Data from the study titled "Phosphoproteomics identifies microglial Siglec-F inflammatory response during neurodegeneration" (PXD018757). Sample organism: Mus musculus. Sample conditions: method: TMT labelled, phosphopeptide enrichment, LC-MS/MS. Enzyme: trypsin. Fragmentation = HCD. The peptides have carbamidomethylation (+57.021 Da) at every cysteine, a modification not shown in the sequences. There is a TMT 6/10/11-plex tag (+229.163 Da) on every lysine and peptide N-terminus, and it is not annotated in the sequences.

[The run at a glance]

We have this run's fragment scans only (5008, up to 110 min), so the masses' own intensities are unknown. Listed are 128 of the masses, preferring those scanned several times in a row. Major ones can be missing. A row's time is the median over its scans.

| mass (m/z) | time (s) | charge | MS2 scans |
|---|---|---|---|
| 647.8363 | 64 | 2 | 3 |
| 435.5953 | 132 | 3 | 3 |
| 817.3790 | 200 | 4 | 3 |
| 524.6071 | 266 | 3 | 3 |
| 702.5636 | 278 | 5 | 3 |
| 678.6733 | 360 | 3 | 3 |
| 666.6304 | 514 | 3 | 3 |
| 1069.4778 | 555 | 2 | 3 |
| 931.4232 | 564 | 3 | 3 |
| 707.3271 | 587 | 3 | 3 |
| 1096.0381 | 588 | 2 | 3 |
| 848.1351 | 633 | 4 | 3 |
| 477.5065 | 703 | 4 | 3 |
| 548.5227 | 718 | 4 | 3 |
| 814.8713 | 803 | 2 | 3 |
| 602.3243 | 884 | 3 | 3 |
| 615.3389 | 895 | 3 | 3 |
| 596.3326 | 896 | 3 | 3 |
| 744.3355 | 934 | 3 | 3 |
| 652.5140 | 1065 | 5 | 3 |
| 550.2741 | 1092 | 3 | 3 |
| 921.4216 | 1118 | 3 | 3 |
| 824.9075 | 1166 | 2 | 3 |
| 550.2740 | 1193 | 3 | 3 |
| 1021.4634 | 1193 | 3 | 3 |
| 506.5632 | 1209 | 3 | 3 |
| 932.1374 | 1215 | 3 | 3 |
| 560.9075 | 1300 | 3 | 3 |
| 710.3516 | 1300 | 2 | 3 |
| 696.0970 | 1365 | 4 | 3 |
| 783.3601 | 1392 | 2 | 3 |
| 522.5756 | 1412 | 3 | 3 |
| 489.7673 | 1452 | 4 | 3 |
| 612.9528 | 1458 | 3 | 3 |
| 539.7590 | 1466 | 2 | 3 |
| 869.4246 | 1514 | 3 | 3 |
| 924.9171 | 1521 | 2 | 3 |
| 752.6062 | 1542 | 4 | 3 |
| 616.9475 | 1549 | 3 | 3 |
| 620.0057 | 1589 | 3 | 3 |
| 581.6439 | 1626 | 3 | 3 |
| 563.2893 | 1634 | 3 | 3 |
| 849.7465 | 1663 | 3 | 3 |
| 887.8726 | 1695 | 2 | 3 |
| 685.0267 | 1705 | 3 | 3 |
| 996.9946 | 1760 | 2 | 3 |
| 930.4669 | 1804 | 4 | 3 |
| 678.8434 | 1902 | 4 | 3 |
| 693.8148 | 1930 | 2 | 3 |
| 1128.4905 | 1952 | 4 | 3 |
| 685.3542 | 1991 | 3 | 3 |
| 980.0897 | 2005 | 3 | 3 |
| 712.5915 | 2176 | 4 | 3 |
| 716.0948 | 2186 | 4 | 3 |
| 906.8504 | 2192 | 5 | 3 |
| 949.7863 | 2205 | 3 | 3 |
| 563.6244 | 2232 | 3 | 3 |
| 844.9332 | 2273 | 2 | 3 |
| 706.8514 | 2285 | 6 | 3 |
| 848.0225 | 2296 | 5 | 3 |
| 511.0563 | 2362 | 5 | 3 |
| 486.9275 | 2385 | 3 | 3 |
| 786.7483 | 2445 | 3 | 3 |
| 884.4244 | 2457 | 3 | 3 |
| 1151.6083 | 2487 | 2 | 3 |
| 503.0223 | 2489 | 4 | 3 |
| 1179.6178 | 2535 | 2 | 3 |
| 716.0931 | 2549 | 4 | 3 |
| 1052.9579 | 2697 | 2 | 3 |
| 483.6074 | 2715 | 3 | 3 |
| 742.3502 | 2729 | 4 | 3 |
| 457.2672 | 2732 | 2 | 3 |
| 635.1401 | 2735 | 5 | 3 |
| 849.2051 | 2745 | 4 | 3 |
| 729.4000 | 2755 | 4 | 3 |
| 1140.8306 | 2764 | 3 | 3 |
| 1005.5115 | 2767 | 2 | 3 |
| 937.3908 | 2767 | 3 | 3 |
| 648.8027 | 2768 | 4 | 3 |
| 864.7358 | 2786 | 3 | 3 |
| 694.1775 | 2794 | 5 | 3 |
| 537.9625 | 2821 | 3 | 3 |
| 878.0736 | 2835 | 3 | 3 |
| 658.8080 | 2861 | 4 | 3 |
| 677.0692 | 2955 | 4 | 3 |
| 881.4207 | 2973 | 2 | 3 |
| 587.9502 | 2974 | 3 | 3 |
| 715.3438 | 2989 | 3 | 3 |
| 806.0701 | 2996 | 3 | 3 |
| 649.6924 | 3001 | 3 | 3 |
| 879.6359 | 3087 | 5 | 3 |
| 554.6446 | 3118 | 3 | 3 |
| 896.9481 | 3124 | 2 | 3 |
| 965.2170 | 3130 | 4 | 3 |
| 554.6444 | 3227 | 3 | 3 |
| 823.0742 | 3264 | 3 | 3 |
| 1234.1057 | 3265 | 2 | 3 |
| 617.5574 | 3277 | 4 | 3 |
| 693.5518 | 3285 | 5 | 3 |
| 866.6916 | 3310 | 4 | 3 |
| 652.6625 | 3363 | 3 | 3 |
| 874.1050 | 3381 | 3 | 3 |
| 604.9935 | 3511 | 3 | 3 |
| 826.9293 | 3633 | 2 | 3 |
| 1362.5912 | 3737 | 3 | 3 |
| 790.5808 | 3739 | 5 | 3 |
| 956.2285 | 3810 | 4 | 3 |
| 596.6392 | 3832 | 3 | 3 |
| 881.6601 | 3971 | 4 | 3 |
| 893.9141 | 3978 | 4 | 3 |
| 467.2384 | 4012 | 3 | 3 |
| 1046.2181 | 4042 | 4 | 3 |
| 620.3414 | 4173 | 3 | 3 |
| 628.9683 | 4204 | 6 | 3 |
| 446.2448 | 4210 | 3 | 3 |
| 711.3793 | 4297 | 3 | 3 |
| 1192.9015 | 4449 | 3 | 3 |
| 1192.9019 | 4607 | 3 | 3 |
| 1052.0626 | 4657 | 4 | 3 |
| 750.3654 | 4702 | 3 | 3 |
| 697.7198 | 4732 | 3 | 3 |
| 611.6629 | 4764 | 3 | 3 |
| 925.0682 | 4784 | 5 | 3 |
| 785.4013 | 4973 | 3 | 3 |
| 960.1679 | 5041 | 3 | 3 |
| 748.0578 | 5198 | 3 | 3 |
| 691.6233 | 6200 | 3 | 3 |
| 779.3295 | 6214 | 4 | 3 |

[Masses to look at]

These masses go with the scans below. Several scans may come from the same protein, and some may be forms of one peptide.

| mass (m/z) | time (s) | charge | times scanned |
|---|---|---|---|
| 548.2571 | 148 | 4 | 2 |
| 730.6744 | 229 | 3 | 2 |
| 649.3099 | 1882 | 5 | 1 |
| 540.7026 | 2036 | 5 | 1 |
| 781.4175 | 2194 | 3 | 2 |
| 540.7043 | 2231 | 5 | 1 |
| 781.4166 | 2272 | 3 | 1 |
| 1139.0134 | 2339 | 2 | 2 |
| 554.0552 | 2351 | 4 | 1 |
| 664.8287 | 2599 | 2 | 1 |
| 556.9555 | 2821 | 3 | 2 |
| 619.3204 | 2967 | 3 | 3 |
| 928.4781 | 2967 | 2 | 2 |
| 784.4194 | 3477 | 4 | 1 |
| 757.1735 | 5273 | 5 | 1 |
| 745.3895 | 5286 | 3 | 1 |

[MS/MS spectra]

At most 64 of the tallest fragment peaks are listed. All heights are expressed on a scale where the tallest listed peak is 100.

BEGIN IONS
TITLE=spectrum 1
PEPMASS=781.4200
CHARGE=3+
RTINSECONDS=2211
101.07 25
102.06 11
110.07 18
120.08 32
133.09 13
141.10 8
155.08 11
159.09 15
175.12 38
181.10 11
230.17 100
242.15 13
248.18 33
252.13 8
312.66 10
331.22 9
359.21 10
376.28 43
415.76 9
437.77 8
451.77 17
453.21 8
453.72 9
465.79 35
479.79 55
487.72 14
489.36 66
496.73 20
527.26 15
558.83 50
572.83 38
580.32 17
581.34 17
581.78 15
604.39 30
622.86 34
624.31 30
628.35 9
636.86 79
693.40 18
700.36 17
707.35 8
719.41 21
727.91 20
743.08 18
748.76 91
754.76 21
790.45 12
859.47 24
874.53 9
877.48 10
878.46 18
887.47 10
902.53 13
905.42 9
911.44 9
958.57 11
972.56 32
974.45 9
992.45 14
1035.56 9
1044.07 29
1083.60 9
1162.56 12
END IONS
Proposed peptide: EKNQWQLS[Phospho]ADDLK
Certainty: very strong
From: 2',3'-cyclic-nucleotide 3'-phosphodiesterase (Cnp, P16330)
Assignments:
imm. Q 101.07
imm. E 102.06
imm. W 159.09
tag ion 230.17
int. QL 242.15
a1 331.22
b1 359.21
y1 376.28
b3++ 415.76
b4++ 479.79
y2 489.36
y7-NH3++ 527.26
b5++ 572.83
y3 604.39
b6-NH3++ 628.35
b6++ 636.86
b7++ 693.40
y4 719.41
b8-H3PO4++ 727.91
prec-H3PO4+++ 748.76
y5 790.45
y6-H3PO4 859.47
b11-H3PO4++ 878.46
b4 958.57
y7-H3PO4 972.56

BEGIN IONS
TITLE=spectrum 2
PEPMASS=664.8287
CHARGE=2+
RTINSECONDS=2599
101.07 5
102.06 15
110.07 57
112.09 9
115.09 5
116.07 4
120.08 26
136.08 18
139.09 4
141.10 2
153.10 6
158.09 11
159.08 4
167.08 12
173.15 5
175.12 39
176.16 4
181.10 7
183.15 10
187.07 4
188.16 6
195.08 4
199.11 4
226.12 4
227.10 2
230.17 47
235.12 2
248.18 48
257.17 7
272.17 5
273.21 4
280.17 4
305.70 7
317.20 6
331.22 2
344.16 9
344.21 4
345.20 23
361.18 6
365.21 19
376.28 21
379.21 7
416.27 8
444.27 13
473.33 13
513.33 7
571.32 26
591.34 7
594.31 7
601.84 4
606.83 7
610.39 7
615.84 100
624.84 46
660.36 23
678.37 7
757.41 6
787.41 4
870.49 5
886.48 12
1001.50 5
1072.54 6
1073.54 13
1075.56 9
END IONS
Proposed peptide: DVFS[Phospho]PIGER
Certainty: very strong
From: Puromycin-sensitive aminopeptidase (Npepps, Q11011)
Assignments:
imm. E 102.06
imm. R-NH3 112.09
imm. F 120.08
y1-NH3 158.09
y1 175.12
tag ion 230.17
a1 317.20
y3-NH3 344.16
b1 345.20
y3 361.18
a2 416.27
b2 444.27
y5 571.32
b3 591.34
prec-H3PO4++ 615.84
b4-H3PO4 660.36
b5-H3PO4 757.41
y7-H3PO4 787.41
b6-H3PO4 870.49
y8-H3PO4 886.48

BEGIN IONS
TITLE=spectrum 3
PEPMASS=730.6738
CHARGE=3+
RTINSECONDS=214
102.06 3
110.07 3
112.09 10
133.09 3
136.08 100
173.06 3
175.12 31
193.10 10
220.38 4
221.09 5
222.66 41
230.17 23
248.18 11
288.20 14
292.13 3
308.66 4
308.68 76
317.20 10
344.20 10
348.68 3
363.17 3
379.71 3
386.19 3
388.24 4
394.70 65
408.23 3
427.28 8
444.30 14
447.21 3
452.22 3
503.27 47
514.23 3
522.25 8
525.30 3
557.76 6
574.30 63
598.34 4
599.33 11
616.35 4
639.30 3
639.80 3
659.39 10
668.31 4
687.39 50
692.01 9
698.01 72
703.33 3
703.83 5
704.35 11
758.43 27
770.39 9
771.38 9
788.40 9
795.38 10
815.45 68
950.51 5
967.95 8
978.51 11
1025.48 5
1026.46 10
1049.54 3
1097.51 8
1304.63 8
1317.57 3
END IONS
Proposed peptide: SADALAGYAAS[Phospho]DGDGDRLR
Certainty: very strong
From: Brain-enriched guanylate kinase-associated protein (Begain, Q68EF6)
Assignments:
imm. R-NH3 112.09
imm. Y 136.08
int. DG 173.06
y1 175.12
int. GY-CO 193.10
int. GY 221.09
y3++ 222.66
tag ion 230.17
y2 288.20
int. AGY 292.13
y5++ 308.68
b1 317.20
int. AGYA 363.17
y7-NH3++ 386.19
b2 388.24
y7++ 394.70
y3-NH3 427.28
y3 444.30
y8++ 452.22
b3 503.27
y10-H3PO4++ 522.25
y11-H3PO4++ 557.76
b4 574.30
y5-H2O 598.34
y5-NH3 599.33
y5 616.35
y12-H3PO4++ 639.30
y12-H3PO4++ 13C 639.80
a5 659.39
b5 687.39
prec-H3PO4+++ 698.01
y14-H3PO4++ 703.33
y14-H3PO4++ 13C 703.83
b6 758.43
y7-H2O 770.39
y7-NH3 771.38
y7 788.40
y16-H3PO4++ 795.38
b7 815.45
a8 950.51
b8 978.51
b9 1049.54
b12-H3PO4 1304.63

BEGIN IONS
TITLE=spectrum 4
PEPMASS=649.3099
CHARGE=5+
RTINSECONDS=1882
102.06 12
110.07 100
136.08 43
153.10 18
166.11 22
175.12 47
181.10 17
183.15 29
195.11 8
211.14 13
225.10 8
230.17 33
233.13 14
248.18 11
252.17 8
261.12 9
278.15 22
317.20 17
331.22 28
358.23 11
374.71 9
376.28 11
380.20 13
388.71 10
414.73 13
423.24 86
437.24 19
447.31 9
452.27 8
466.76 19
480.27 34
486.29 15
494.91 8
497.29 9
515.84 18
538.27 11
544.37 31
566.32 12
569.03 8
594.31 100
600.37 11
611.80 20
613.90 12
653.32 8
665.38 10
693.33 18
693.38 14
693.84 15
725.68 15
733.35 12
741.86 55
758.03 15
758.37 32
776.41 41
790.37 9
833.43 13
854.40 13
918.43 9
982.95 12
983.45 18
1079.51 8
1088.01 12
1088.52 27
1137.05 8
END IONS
Proposed peptide: SYNVT[Phospho]PPPIEESHPYFHEIYSDRR
Certainty: very strong
From: Bisphosphoglycerate mutase (Bpgm, P15327)
Assignments:
imm. E 102.06
imm. H 110.07
imm. Y 136.08
y2++ 166.11
y1 175.12
int. PI-CO 183.15
int. PP 195.11
int. PI 211.14
int. SH 225.10
tag ion 230.17
int. PY-CO 233.13
int. PY 261.12
b1 317.20
y2 331.22
int. PPIE 437.24
a2 452.27
b2 480.27
y11+++ 494.91
y8++ 538.27
a3 566.32
b3 594.31
y9++ 611.80
a4 665.38
b4 693.38
y17+++ 725.68
y11-NH3++ 733.35
y11++ 741.86
y18+++ 758.03
y18+++ 13C 758.37
b5-H3PO4 776.41
y14++ 918.43
y15++ 982.95
y15++ 13C 983.45
y17++ 1088.01
y17++ 13C 1088.52

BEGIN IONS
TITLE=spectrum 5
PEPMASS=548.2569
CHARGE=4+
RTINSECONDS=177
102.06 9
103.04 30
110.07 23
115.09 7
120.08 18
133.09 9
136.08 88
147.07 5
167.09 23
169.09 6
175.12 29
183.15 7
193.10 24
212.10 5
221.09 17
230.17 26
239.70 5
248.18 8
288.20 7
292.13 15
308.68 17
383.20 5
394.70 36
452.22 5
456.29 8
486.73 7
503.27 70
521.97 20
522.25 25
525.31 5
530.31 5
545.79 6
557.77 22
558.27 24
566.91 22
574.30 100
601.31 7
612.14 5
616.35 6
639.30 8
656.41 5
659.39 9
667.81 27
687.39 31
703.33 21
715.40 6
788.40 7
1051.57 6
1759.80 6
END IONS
The same neutral mass as scan 3, in a different charge state. The peaks in common include that scan's b5, y1, y2, y5, y5++, y7, y7++ and y8++.
Proposed peptide: SADALAGYAAS[Phospho]DGDGDRLR
Certainty: very strong
From: Brain-enriched guanylate kinase-associated protein (Begain, Q68EF6)
Assignments:
imm. Y 136.08
y1 175.12
int. GY-CO 193.10
int. GY 221.09
tag ion 230.17
y2 288.20
int. AGY 292.13
y5++ 308.68
y7++ 394.70
y8++ 452.22
y9-H3PO4++ 486.73
b3 503.27
y10-H3PO4++ 522.25
y11-H3PO4++ 557.77
y11-H3PO4++ 13C 558.27
b4 574.30
y5 616.35
y12-H3PO4++ 639.30
a5 659.39
y13-H3PO4++ 667.81
b5 687.39
y14-H3PO4++ 703.33
y7 788.40

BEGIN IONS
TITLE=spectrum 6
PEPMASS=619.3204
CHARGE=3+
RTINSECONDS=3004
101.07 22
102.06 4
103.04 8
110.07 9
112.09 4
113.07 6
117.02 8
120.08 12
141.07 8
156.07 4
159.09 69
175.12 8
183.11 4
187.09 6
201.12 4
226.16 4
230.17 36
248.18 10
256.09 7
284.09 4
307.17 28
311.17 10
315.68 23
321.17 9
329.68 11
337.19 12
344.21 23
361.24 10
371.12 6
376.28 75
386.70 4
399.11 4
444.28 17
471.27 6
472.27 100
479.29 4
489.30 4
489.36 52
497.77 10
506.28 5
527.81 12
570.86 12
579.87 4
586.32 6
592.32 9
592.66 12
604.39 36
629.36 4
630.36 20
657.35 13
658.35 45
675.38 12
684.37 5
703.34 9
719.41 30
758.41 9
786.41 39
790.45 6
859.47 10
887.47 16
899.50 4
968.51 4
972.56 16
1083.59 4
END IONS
Relative to scan 1, this peptide measures about 486.30 Da lighter. Shared peaks include that scan's y1, y2, y3, y4 and y5. Shifted by that mass: scan 1's b4 to 472.27 (b2 here).
Proposed peptide: NQWQLS[Phospho]ADDLK
Certainty: very strong
From: 2',3'-cyclic-nucleotide 3'-phosphodiesterase (Cnp, P16330)
Assignments:
imm. Q 101.07
imm. W 159.09
tag ion 230.17
b1 344.21
y1 376.28
a2 444.28
b2 472.27
y2 489.36
y3 604.39
a3 630.36
b3 658.35
y4 719.41
a4 758.41
b4 786.41
y5 790.45
y6-H3PO4 859.47
b5 899.50
b6-H3PO4 968.51
y7-H3PO4 972.56

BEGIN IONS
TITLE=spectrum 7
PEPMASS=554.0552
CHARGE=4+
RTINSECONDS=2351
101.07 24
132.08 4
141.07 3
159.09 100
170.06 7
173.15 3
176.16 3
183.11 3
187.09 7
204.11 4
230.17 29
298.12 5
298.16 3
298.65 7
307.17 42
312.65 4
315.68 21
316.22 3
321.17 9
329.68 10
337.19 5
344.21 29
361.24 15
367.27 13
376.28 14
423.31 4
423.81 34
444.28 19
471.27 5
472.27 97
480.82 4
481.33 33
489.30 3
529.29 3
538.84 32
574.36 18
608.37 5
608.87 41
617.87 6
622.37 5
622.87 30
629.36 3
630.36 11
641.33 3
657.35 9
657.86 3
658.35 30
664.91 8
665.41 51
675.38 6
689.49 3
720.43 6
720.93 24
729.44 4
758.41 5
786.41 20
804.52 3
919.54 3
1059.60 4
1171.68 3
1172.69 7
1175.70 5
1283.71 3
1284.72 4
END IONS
Against scan 6, this peptide measures about 357.25 Da heavier. Shared peaks include scan 6's b1, b2, b3, b4 and y1.
Proposed peptide: NQWQLS[Phospho]ADDLKK
Certainty: very strong
From: 2',3'-cyclic-nucleotide 3'-phosphodiesterase (Cnp, P16330)
Assignments:
imm. Q 101.07
imm. W 159.09
tag ion 230.17
a1 316.22
b1 344.21
y2++ 367.27
y1 376.28
y3++ 423.81
a2 444.28
b2 472.27
y4++ 481.33
y5++ 538.84
y6++ 574.36
y7-H3PO4++ 608.87
a3 630.36
b3-NH3 641.33
y7++ 657.86
b3 658.35
y8-H3PO4++ 665.41
y9-H3PO4++ 729.44
a4 758.41
b4 786.41

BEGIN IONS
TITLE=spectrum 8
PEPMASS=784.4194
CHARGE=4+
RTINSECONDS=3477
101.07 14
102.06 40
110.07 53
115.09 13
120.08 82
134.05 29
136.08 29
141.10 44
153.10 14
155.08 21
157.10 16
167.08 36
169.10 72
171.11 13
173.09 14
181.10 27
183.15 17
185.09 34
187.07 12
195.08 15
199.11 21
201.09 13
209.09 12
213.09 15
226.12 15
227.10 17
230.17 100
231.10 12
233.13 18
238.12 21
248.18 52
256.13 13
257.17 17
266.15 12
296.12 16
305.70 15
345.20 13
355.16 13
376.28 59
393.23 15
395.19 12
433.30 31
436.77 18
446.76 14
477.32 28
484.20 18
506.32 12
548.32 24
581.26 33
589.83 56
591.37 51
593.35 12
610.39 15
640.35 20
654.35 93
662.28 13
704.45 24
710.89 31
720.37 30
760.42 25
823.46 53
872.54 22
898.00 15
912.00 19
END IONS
Proposed peptide: YLSFT[Phospho]PPEKDGFPSGTPALNTK
Certainty: strong
From: Serine/threonine-protein kinase PAK 2 (Pak2, Q8CIN4)
Assignments:
imm. E 102.06
imm. F 120.08
imm. Y 136.08
tag ion 230.17
int. GTP-H2O 238.12
int. GTP 256.13
y1 376.28
b1 393.23
y6++ 436.77
y2 477.32
b2 506.32
y3 591.37
b3 593.35
y4 704.45
b5-H3PO4 823.46
y6 872.54
b12-H3PO4++ 912.00

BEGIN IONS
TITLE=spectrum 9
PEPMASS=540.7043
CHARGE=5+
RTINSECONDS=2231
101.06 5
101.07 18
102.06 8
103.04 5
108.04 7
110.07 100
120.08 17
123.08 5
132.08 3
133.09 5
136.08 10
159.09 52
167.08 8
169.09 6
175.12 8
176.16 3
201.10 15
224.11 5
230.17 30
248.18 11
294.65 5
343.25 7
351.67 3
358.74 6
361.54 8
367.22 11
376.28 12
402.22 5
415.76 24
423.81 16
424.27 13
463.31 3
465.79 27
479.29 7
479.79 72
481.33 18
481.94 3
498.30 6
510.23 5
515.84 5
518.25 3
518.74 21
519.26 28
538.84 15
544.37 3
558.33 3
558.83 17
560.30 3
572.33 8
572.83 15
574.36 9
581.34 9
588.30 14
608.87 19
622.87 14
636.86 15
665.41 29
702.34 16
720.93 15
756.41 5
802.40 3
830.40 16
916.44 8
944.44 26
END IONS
Compared with scan 1, this peptide measures about 357.25 Da heavier. Recurring here: that scan's b3++, b4++, b5++, b6++ and y1.
Proposed peptide: EKNQWQLS[Phospho]ADDLKK
Certainty: very strong
From: 2',3'-cyclic-nucleotide 3'-phosphodiesterase (Cnp, P16330)
Assignments:
imm. Q 101.07
imm. E 102.06
imm. W 159.09
tag ion 230.17
b2++ 358.74
y1 376.28
b3++ 415.76
y3++ 423.81
b4++ 479.79
y4++ 481.33
y5++ 538.84
b5++ 572.83
y6++ 574.36
y7-H3PO4++ 608.87
b6++ 636.86
y8-H3PO4++ 665.41

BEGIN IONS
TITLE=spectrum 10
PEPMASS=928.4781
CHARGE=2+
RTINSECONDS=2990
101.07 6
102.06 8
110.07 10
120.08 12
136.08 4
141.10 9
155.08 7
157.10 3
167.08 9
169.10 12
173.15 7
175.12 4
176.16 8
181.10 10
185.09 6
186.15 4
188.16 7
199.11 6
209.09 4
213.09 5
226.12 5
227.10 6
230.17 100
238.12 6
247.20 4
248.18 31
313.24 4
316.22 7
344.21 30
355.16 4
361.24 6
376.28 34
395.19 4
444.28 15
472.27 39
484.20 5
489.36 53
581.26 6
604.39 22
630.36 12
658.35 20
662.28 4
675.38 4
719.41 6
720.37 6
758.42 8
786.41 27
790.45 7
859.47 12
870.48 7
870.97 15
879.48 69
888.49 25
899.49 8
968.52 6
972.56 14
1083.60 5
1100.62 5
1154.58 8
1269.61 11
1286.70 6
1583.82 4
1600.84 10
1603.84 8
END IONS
The same neutral mass as scan 6, in a different charge state and at about the same time. Recurring here: that scan's b3, b4, b5, y1, y2, y3, y4 and y5.
Proposed peptide: NQWQLS[Phospho]ADDLK
Certainty: very strong
From: 2',3'-cyclic-nucleotide 3'-phosphodiesterase (Cnp, P16330)
Assignments:
imm. Q 101.07
tag ion 230.17
a1 316.22
b1 344.21
y1 376.28
a2 444.28
b2 472.27
y2 489.36
y3 604.39
a3 630.36
b3 658.35
y4 719.41
a4 758.42
b4 786.41
y5 790.45
y6-H3PO4 859.47
prec-H3PO4++ 879.48
b5 899.49
b6-H3PO4 968.52
y7-H3PO4 972.56
y8-H3PO4 1100.62
b8-H3PO4 1154.58
b9-H3PO4 1269.61
y9-H3PO4 1286.70

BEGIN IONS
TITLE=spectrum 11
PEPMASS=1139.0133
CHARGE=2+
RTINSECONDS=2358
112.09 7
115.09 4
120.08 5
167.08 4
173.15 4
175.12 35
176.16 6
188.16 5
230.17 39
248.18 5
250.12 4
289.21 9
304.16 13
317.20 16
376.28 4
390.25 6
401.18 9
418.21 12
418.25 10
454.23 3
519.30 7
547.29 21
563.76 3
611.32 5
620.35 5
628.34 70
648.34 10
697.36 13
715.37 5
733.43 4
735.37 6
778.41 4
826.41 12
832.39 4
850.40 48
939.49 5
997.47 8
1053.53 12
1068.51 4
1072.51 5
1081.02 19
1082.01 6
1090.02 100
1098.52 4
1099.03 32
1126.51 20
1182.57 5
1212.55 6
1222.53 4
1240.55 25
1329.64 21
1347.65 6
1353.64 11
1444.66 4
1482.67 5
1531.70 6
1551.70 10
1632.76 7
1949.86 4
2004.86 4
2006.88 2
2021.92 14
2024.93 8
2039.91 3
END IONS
Proposed peptide: STETSDFENIES[Phospho]PLNER
Certainty: very strong
From: Ubiquitin carboxyl-terminal hydrolase 47 (Usp47, Q8BY87)
Assignments:
imm. R-NH3 112.09
imm. F 120.08
y1 175.12
tag ion 230.17
a1 289.21
y2 304.16
b1 317.20
a2 390.25
y3-NH3 401.18
y3 418.21
b2 418.25
int. PLNE 454.23
a3 519.30
b3 547.29
y5-NH3 611.32
a4 620.35
y5 628.34
b4 648.34
y6-H3PO4 697.36
b5 735.37
y7-H3PO4 826.41
b6-H2O 832.39
b6 850.40
y8-H3PO4 939.49
b7 997.47
y9-H3PO4 1053.53
prec-H3PO4++ 1090.02
a8 1098.52
b8 1126.51
y10-H3PO4 1182.57
a9 1212.55
b9-H2O 1222.53
b9 1240.55
y11-H3PO4 1329.64
b10 1353.64
y12-H3PO4 1444.66
b11 1482.67
y13-H3PO4 1531.70
b12-H3PO4 1551.70
y14-H3PO4 1632.76

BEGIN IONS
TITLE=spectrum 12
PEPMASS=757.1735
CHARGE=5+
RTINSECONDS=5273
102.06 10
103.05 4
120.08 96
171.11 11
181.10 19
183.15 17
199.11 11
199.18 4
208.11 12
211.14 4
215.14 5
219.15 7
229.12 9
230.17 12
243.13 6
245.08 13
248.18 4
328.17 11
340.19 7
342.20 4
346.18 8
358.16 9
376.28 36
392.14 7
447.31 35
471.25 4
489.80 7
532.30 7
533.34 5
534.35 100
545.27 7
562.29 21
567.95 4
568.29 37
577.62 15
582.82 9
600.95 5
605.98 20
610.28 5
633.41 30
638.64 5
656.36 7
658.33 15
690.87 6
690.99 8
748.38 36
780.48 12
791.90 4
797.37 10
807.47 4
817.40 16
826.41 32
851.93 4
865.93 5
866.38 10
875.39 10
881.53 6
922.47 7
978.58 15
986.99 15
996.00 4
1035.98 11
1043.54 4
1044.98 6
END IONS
Proposed peptide: MKESETFS[Phospho]DSS[Phospho]PIEIIDEFPTFVSAK
Certainty: strong
From: Reticulon-4 (Rtn4, Q99P72)
Assignments:
imm. E 102.06
imm. F 120.08
int. PT-CO 171.11
int. PT-H2O 181.10
int. PI-CO 183.15
int. PT 199.11
int. PI 211.14
int. IE-CO 215.14
int. ID 229.12
tag ion 230.17
int. IE 243.13
int. DE 245.08
int. FPT-H2O 328.17
int. PIE 340.19
int. IID 342.20
int. FPT 346.18
int. IDE 358.16
y1 376.28
int. DEF 392.14
y2 447.31
int. EIID 471.25
y7++ 489.80
b5++ 532.30
y3 534.35
b6++ 582.82
y4 633.41
b7++ 656.36
b8-H3PO4++ 690.87
b9-H3PO4++ 748.38
y5 780.48
b10-H3PO4++ 791.90
b9++ 797.37
b11-H3PO4++ 875.39
y6 881.53
y7 978.58
b14-H3PO4++ 1044.98

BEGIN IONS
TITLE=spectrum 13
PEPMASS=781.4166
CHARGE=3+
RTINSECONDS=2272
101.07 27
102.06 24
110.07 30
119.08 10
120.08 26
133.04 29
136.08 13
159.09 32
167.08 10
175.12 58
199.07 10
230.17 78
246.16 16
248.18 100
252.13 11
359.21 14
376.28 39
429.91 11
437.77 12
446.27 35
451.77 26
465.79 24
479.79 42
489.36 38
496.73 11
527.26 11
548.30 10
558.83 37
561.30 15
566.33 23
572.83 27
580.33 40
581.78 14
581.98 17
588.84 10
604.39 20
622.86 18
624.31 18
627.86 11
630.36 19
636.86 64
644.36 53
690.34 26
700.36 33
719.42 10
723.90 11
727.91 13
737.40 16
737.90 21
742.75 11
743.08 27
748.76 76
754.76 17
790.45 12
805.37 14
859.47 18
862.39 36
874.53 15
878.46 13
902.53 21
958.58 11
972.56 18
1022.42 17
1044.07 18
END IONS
The same precursor as scan 1. Recurring here: scan 1's b4++, b5++, b6++, y1, y2, y3, y4 and y5.
Proposed peptide: EKNQWQLS[Phospho]ADDLK
Certainty: very strong
From: 2',3'-cyclic-nucleotide 3'-phosphodiesterase (Cnp, P16330)
Assignments:
imm. Q 101.07
imm. E 102.06
imm. W 159.09
tag ion 230.17
b1 359.21
y1 376.28
b4++ 479.79
y2 489.36
y7-NH3++ 527.26
b5++ 572.83
y3 604.39
b6-H2O++ 627.86
b6++ 636.86
y4 719.42
b8-H3PO4++ 727.91
prec-H3PO4+++ 748.76
y5 790.45
y6-H3PO4 859.47
b11-H3PO4++ 878.46
b4 958.58
y7-H3PO4 972.56

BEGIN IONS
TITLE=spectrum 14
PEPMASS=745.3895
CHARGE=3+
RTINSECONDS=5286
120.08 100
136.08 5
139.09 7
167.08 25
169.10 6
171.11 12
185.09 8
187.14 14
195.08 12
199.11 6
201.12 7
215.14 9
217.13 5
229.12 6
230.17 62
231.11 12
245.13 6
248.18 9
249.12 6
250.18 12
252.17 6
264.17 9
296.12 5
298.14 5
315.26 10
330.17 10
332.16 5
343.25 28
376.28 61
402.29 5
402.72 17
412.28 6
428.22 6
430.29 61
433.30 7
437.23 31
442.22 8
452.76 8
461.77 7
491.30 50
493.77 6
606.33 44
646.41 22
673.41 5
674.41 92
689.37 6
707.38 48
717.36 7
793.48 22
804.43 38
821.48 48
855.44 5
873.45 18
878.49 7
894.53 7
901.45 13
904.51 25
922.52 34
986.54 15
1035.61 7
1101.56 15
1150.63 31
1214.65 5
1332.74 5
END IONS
Proposed peptide: LSPFFTLDLS[Phospho]PTDDK
Certainty: very strong
From: Rho GTPase-activating protein 32 (Arhgap32, Q811P8)
Assignments:
imm. F 120.08
int. SP-H2O 167.08
int. PT-CO 171.11
int. SP 185.09
int. TL-CO 187.14
int. PT 199.11
int. LD-CO 201.12
int. TL 215.14
int. PF-CO 217.13
int. LD 229.12
tag ion 230.17
int. FT-H2O 231.11
int. PF 245.13
int. FT 249.12
a1 315.26
int. TLD 330.17
int. SPF 332.16
b1 343.25
y1 376.28
a2 402.29
y5++ 402.72
b2-H2O 412.28
b2 430.29
y6-H3PO4++ 437.23
y2 491.30
y7-H3PO4++ 493.77
y3 606.33
a4 646.41
b4 674.41
y4-H2O 689.37
y4 707.38
a5 793.48
y5 804.43
b5 821.48
y6-H3PO4 873.45
a6 894.53
b6-H2O 904.51
b6 922.52
y7-H3PO4 986.54
b7 1035.61
y8-H3PO4 1101.56
b8 1150.63
y9-H3PO4 1214.65
b10-H3PO4 1332.74

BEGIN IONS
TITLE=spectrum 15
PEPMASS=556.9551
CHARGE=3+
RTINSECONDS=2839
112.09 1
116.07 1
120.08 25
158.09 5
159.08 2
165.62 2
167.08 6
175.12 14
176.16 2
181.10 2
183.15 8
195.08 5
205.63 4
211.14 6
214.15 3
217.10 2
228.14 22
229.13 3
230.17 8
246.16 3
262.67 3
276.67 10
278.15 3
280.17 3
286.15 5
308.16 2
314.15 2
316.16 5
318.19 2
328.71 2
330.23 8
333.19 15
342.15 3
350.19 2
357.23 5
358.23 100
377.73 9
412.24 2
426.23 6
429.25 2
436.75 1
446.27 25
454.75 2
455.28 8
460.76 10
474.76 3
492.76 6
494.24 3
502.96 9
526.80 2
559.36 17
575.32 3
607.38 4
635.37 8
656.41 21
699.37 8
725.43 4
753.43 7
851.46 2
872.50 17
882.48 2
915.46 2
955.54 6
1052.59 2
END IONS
Proposed peptide: QPPM[Oxidation]FS[Phospho]PLISAR
Certainty: very strong
From: Intersectin-2 (Itsn2, Q9Z0R6)
Assignments:
imm. R-NH3 112.09
imm. F 120.08
y1-NH3 158.09
int. SA 159.08
y1 175.12
int. PL-CO 183.15
int. PL 211.14
y2-H2O 228.14
y2-NH3 229.13
tag ion 230.17
y2 246.16
y3-NH3 316.16
y6++ 328.71
a1 330.23
y3 333.19
int. PPM[Oxidation] 342.15
b1 358.23
y4-NH3 429.25
y8-H3PO4++ 436.75
y4 446.27
b2 455.28
y5 559.36
b4-CH4SO 635.37
y6 656.41
b4 699.37
y7-H3PO4 725.43
y8-H3PO4 872.50
b6-H3PO4 915.46

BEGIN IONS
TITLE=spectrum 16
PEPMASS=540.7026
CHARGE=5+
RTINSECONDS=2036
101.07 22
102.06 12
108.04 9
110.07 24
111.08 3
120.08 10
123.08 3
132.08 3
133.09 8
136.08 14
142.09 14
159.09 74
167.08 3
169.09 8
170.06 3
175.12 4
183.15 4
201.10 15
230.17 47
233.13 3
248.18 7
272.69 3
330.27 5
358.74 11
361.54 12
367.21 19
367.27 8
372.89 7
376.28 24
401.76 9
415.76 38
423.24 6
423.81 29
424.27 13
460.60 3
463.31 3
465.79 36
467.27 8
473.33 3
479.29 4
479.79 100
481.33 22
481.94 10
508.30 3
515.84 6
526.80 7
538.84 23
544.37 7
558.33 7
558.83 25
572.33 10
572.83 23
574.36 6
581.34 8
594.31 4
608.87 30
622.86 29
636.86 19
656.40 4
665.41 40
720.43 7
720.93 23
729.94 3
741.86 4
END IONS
The same precursor as scan 9, but 3 min earlier. Recurring here: scan 9's b4++, b5++, b6++, y1, y3++, y4++, y5++ and y6++.
Proposed peptide: EKNQWQLS[Phospho]ADDLKK
Certainty: very strong
From: 2',3'-cyclic-nucleotide 3'-phosphodiesterase (Cnp, P16330)
Assignments:
imm. Q 101.07
imm. E 102.06
imm. W 159.09
tag ion 230.17
b2++ 358.74
y2++ 367.27
y1 376.28
b3++ 415.76
y3++ 423.81
b4++ 479.79
y4++ 481.33
y5++ 538.84
b5++ 572.83
y6++ 574.36
y7-H3PO4++ 608.87
b6++ 636.86
y8-H3PO4++ 665.41

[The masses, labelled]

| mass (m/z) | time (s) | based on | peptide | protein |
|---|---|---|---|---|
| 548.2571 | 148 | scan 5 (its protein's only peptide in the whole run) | SADALAGYAAS[Phospho]DGDGDRLR | Begain (rests on one peptide) |
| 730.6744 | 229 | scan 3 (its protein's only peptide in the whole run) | SADALAGYAAS[Phospho]DGDGDRLR | Begain (rests on one peptide) |
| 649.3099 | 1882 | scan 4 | SYNVT[Phospho]PPPIEESHPYFHEIYSDRR | Bpgm |
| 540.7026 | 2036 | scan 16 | EKNQWQLS[Phospho]ADDLKK | Cnp |
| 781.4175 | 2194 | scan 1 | EKNQWQLS[Phospho]ADDLK | Cnp |
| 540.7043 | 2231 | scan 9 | EKNQWQLS[Phospho]ADDLKK | Cnp |
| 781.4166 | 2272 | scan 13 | EKNQWQLS[Phospho]ADDLK | Cnp |
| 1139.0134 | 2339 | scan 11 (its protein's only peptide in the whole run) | STETSDFENIES[Phospho]PLNER | Usp47 (rests on one peptide) |
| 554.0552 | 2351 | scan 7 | NQWQLS[Phospho]ADDLKK | Cnp |
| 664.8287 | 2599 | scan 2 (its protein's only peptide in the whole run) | DVFS[Phospho]PIGER | Npepps (rests on one peptide) |
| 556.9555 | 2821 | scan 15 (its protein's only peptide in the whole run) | QPPM[Oxidation]FS[Phospho]PLISAR | Itsn2 (rests on one peptide) |
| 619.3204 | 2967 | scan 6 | NQWQLS[Phospho]ADDLK | Cnp |
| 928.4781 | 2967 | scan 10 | NQWQLS[Phospho]ADDLK | Cnp |
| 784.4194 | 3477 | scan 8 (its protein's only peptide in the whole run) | YLSFT[Phospho]PPEKDGFPSGTPALNTK | Pak2 (rests on one peptide) |
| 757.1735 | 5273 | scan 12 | MKESETFS[Phospho]DSS[Phospho]PIEIIDEFPTFVSAK | Rtn4 |
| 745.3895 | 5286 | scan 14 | LSPFFTLDLS[Phospho]PTDDK | Arhgap32 |

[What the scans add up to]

- Scans 1, 6, 7, 9, 10, 13 and 16: 4 peptides of 2',3'-cyclic-nucleotide 3'-phosphodiesterase (Cnp, P16330). These scans cover residues 162-175 of its 420 residues.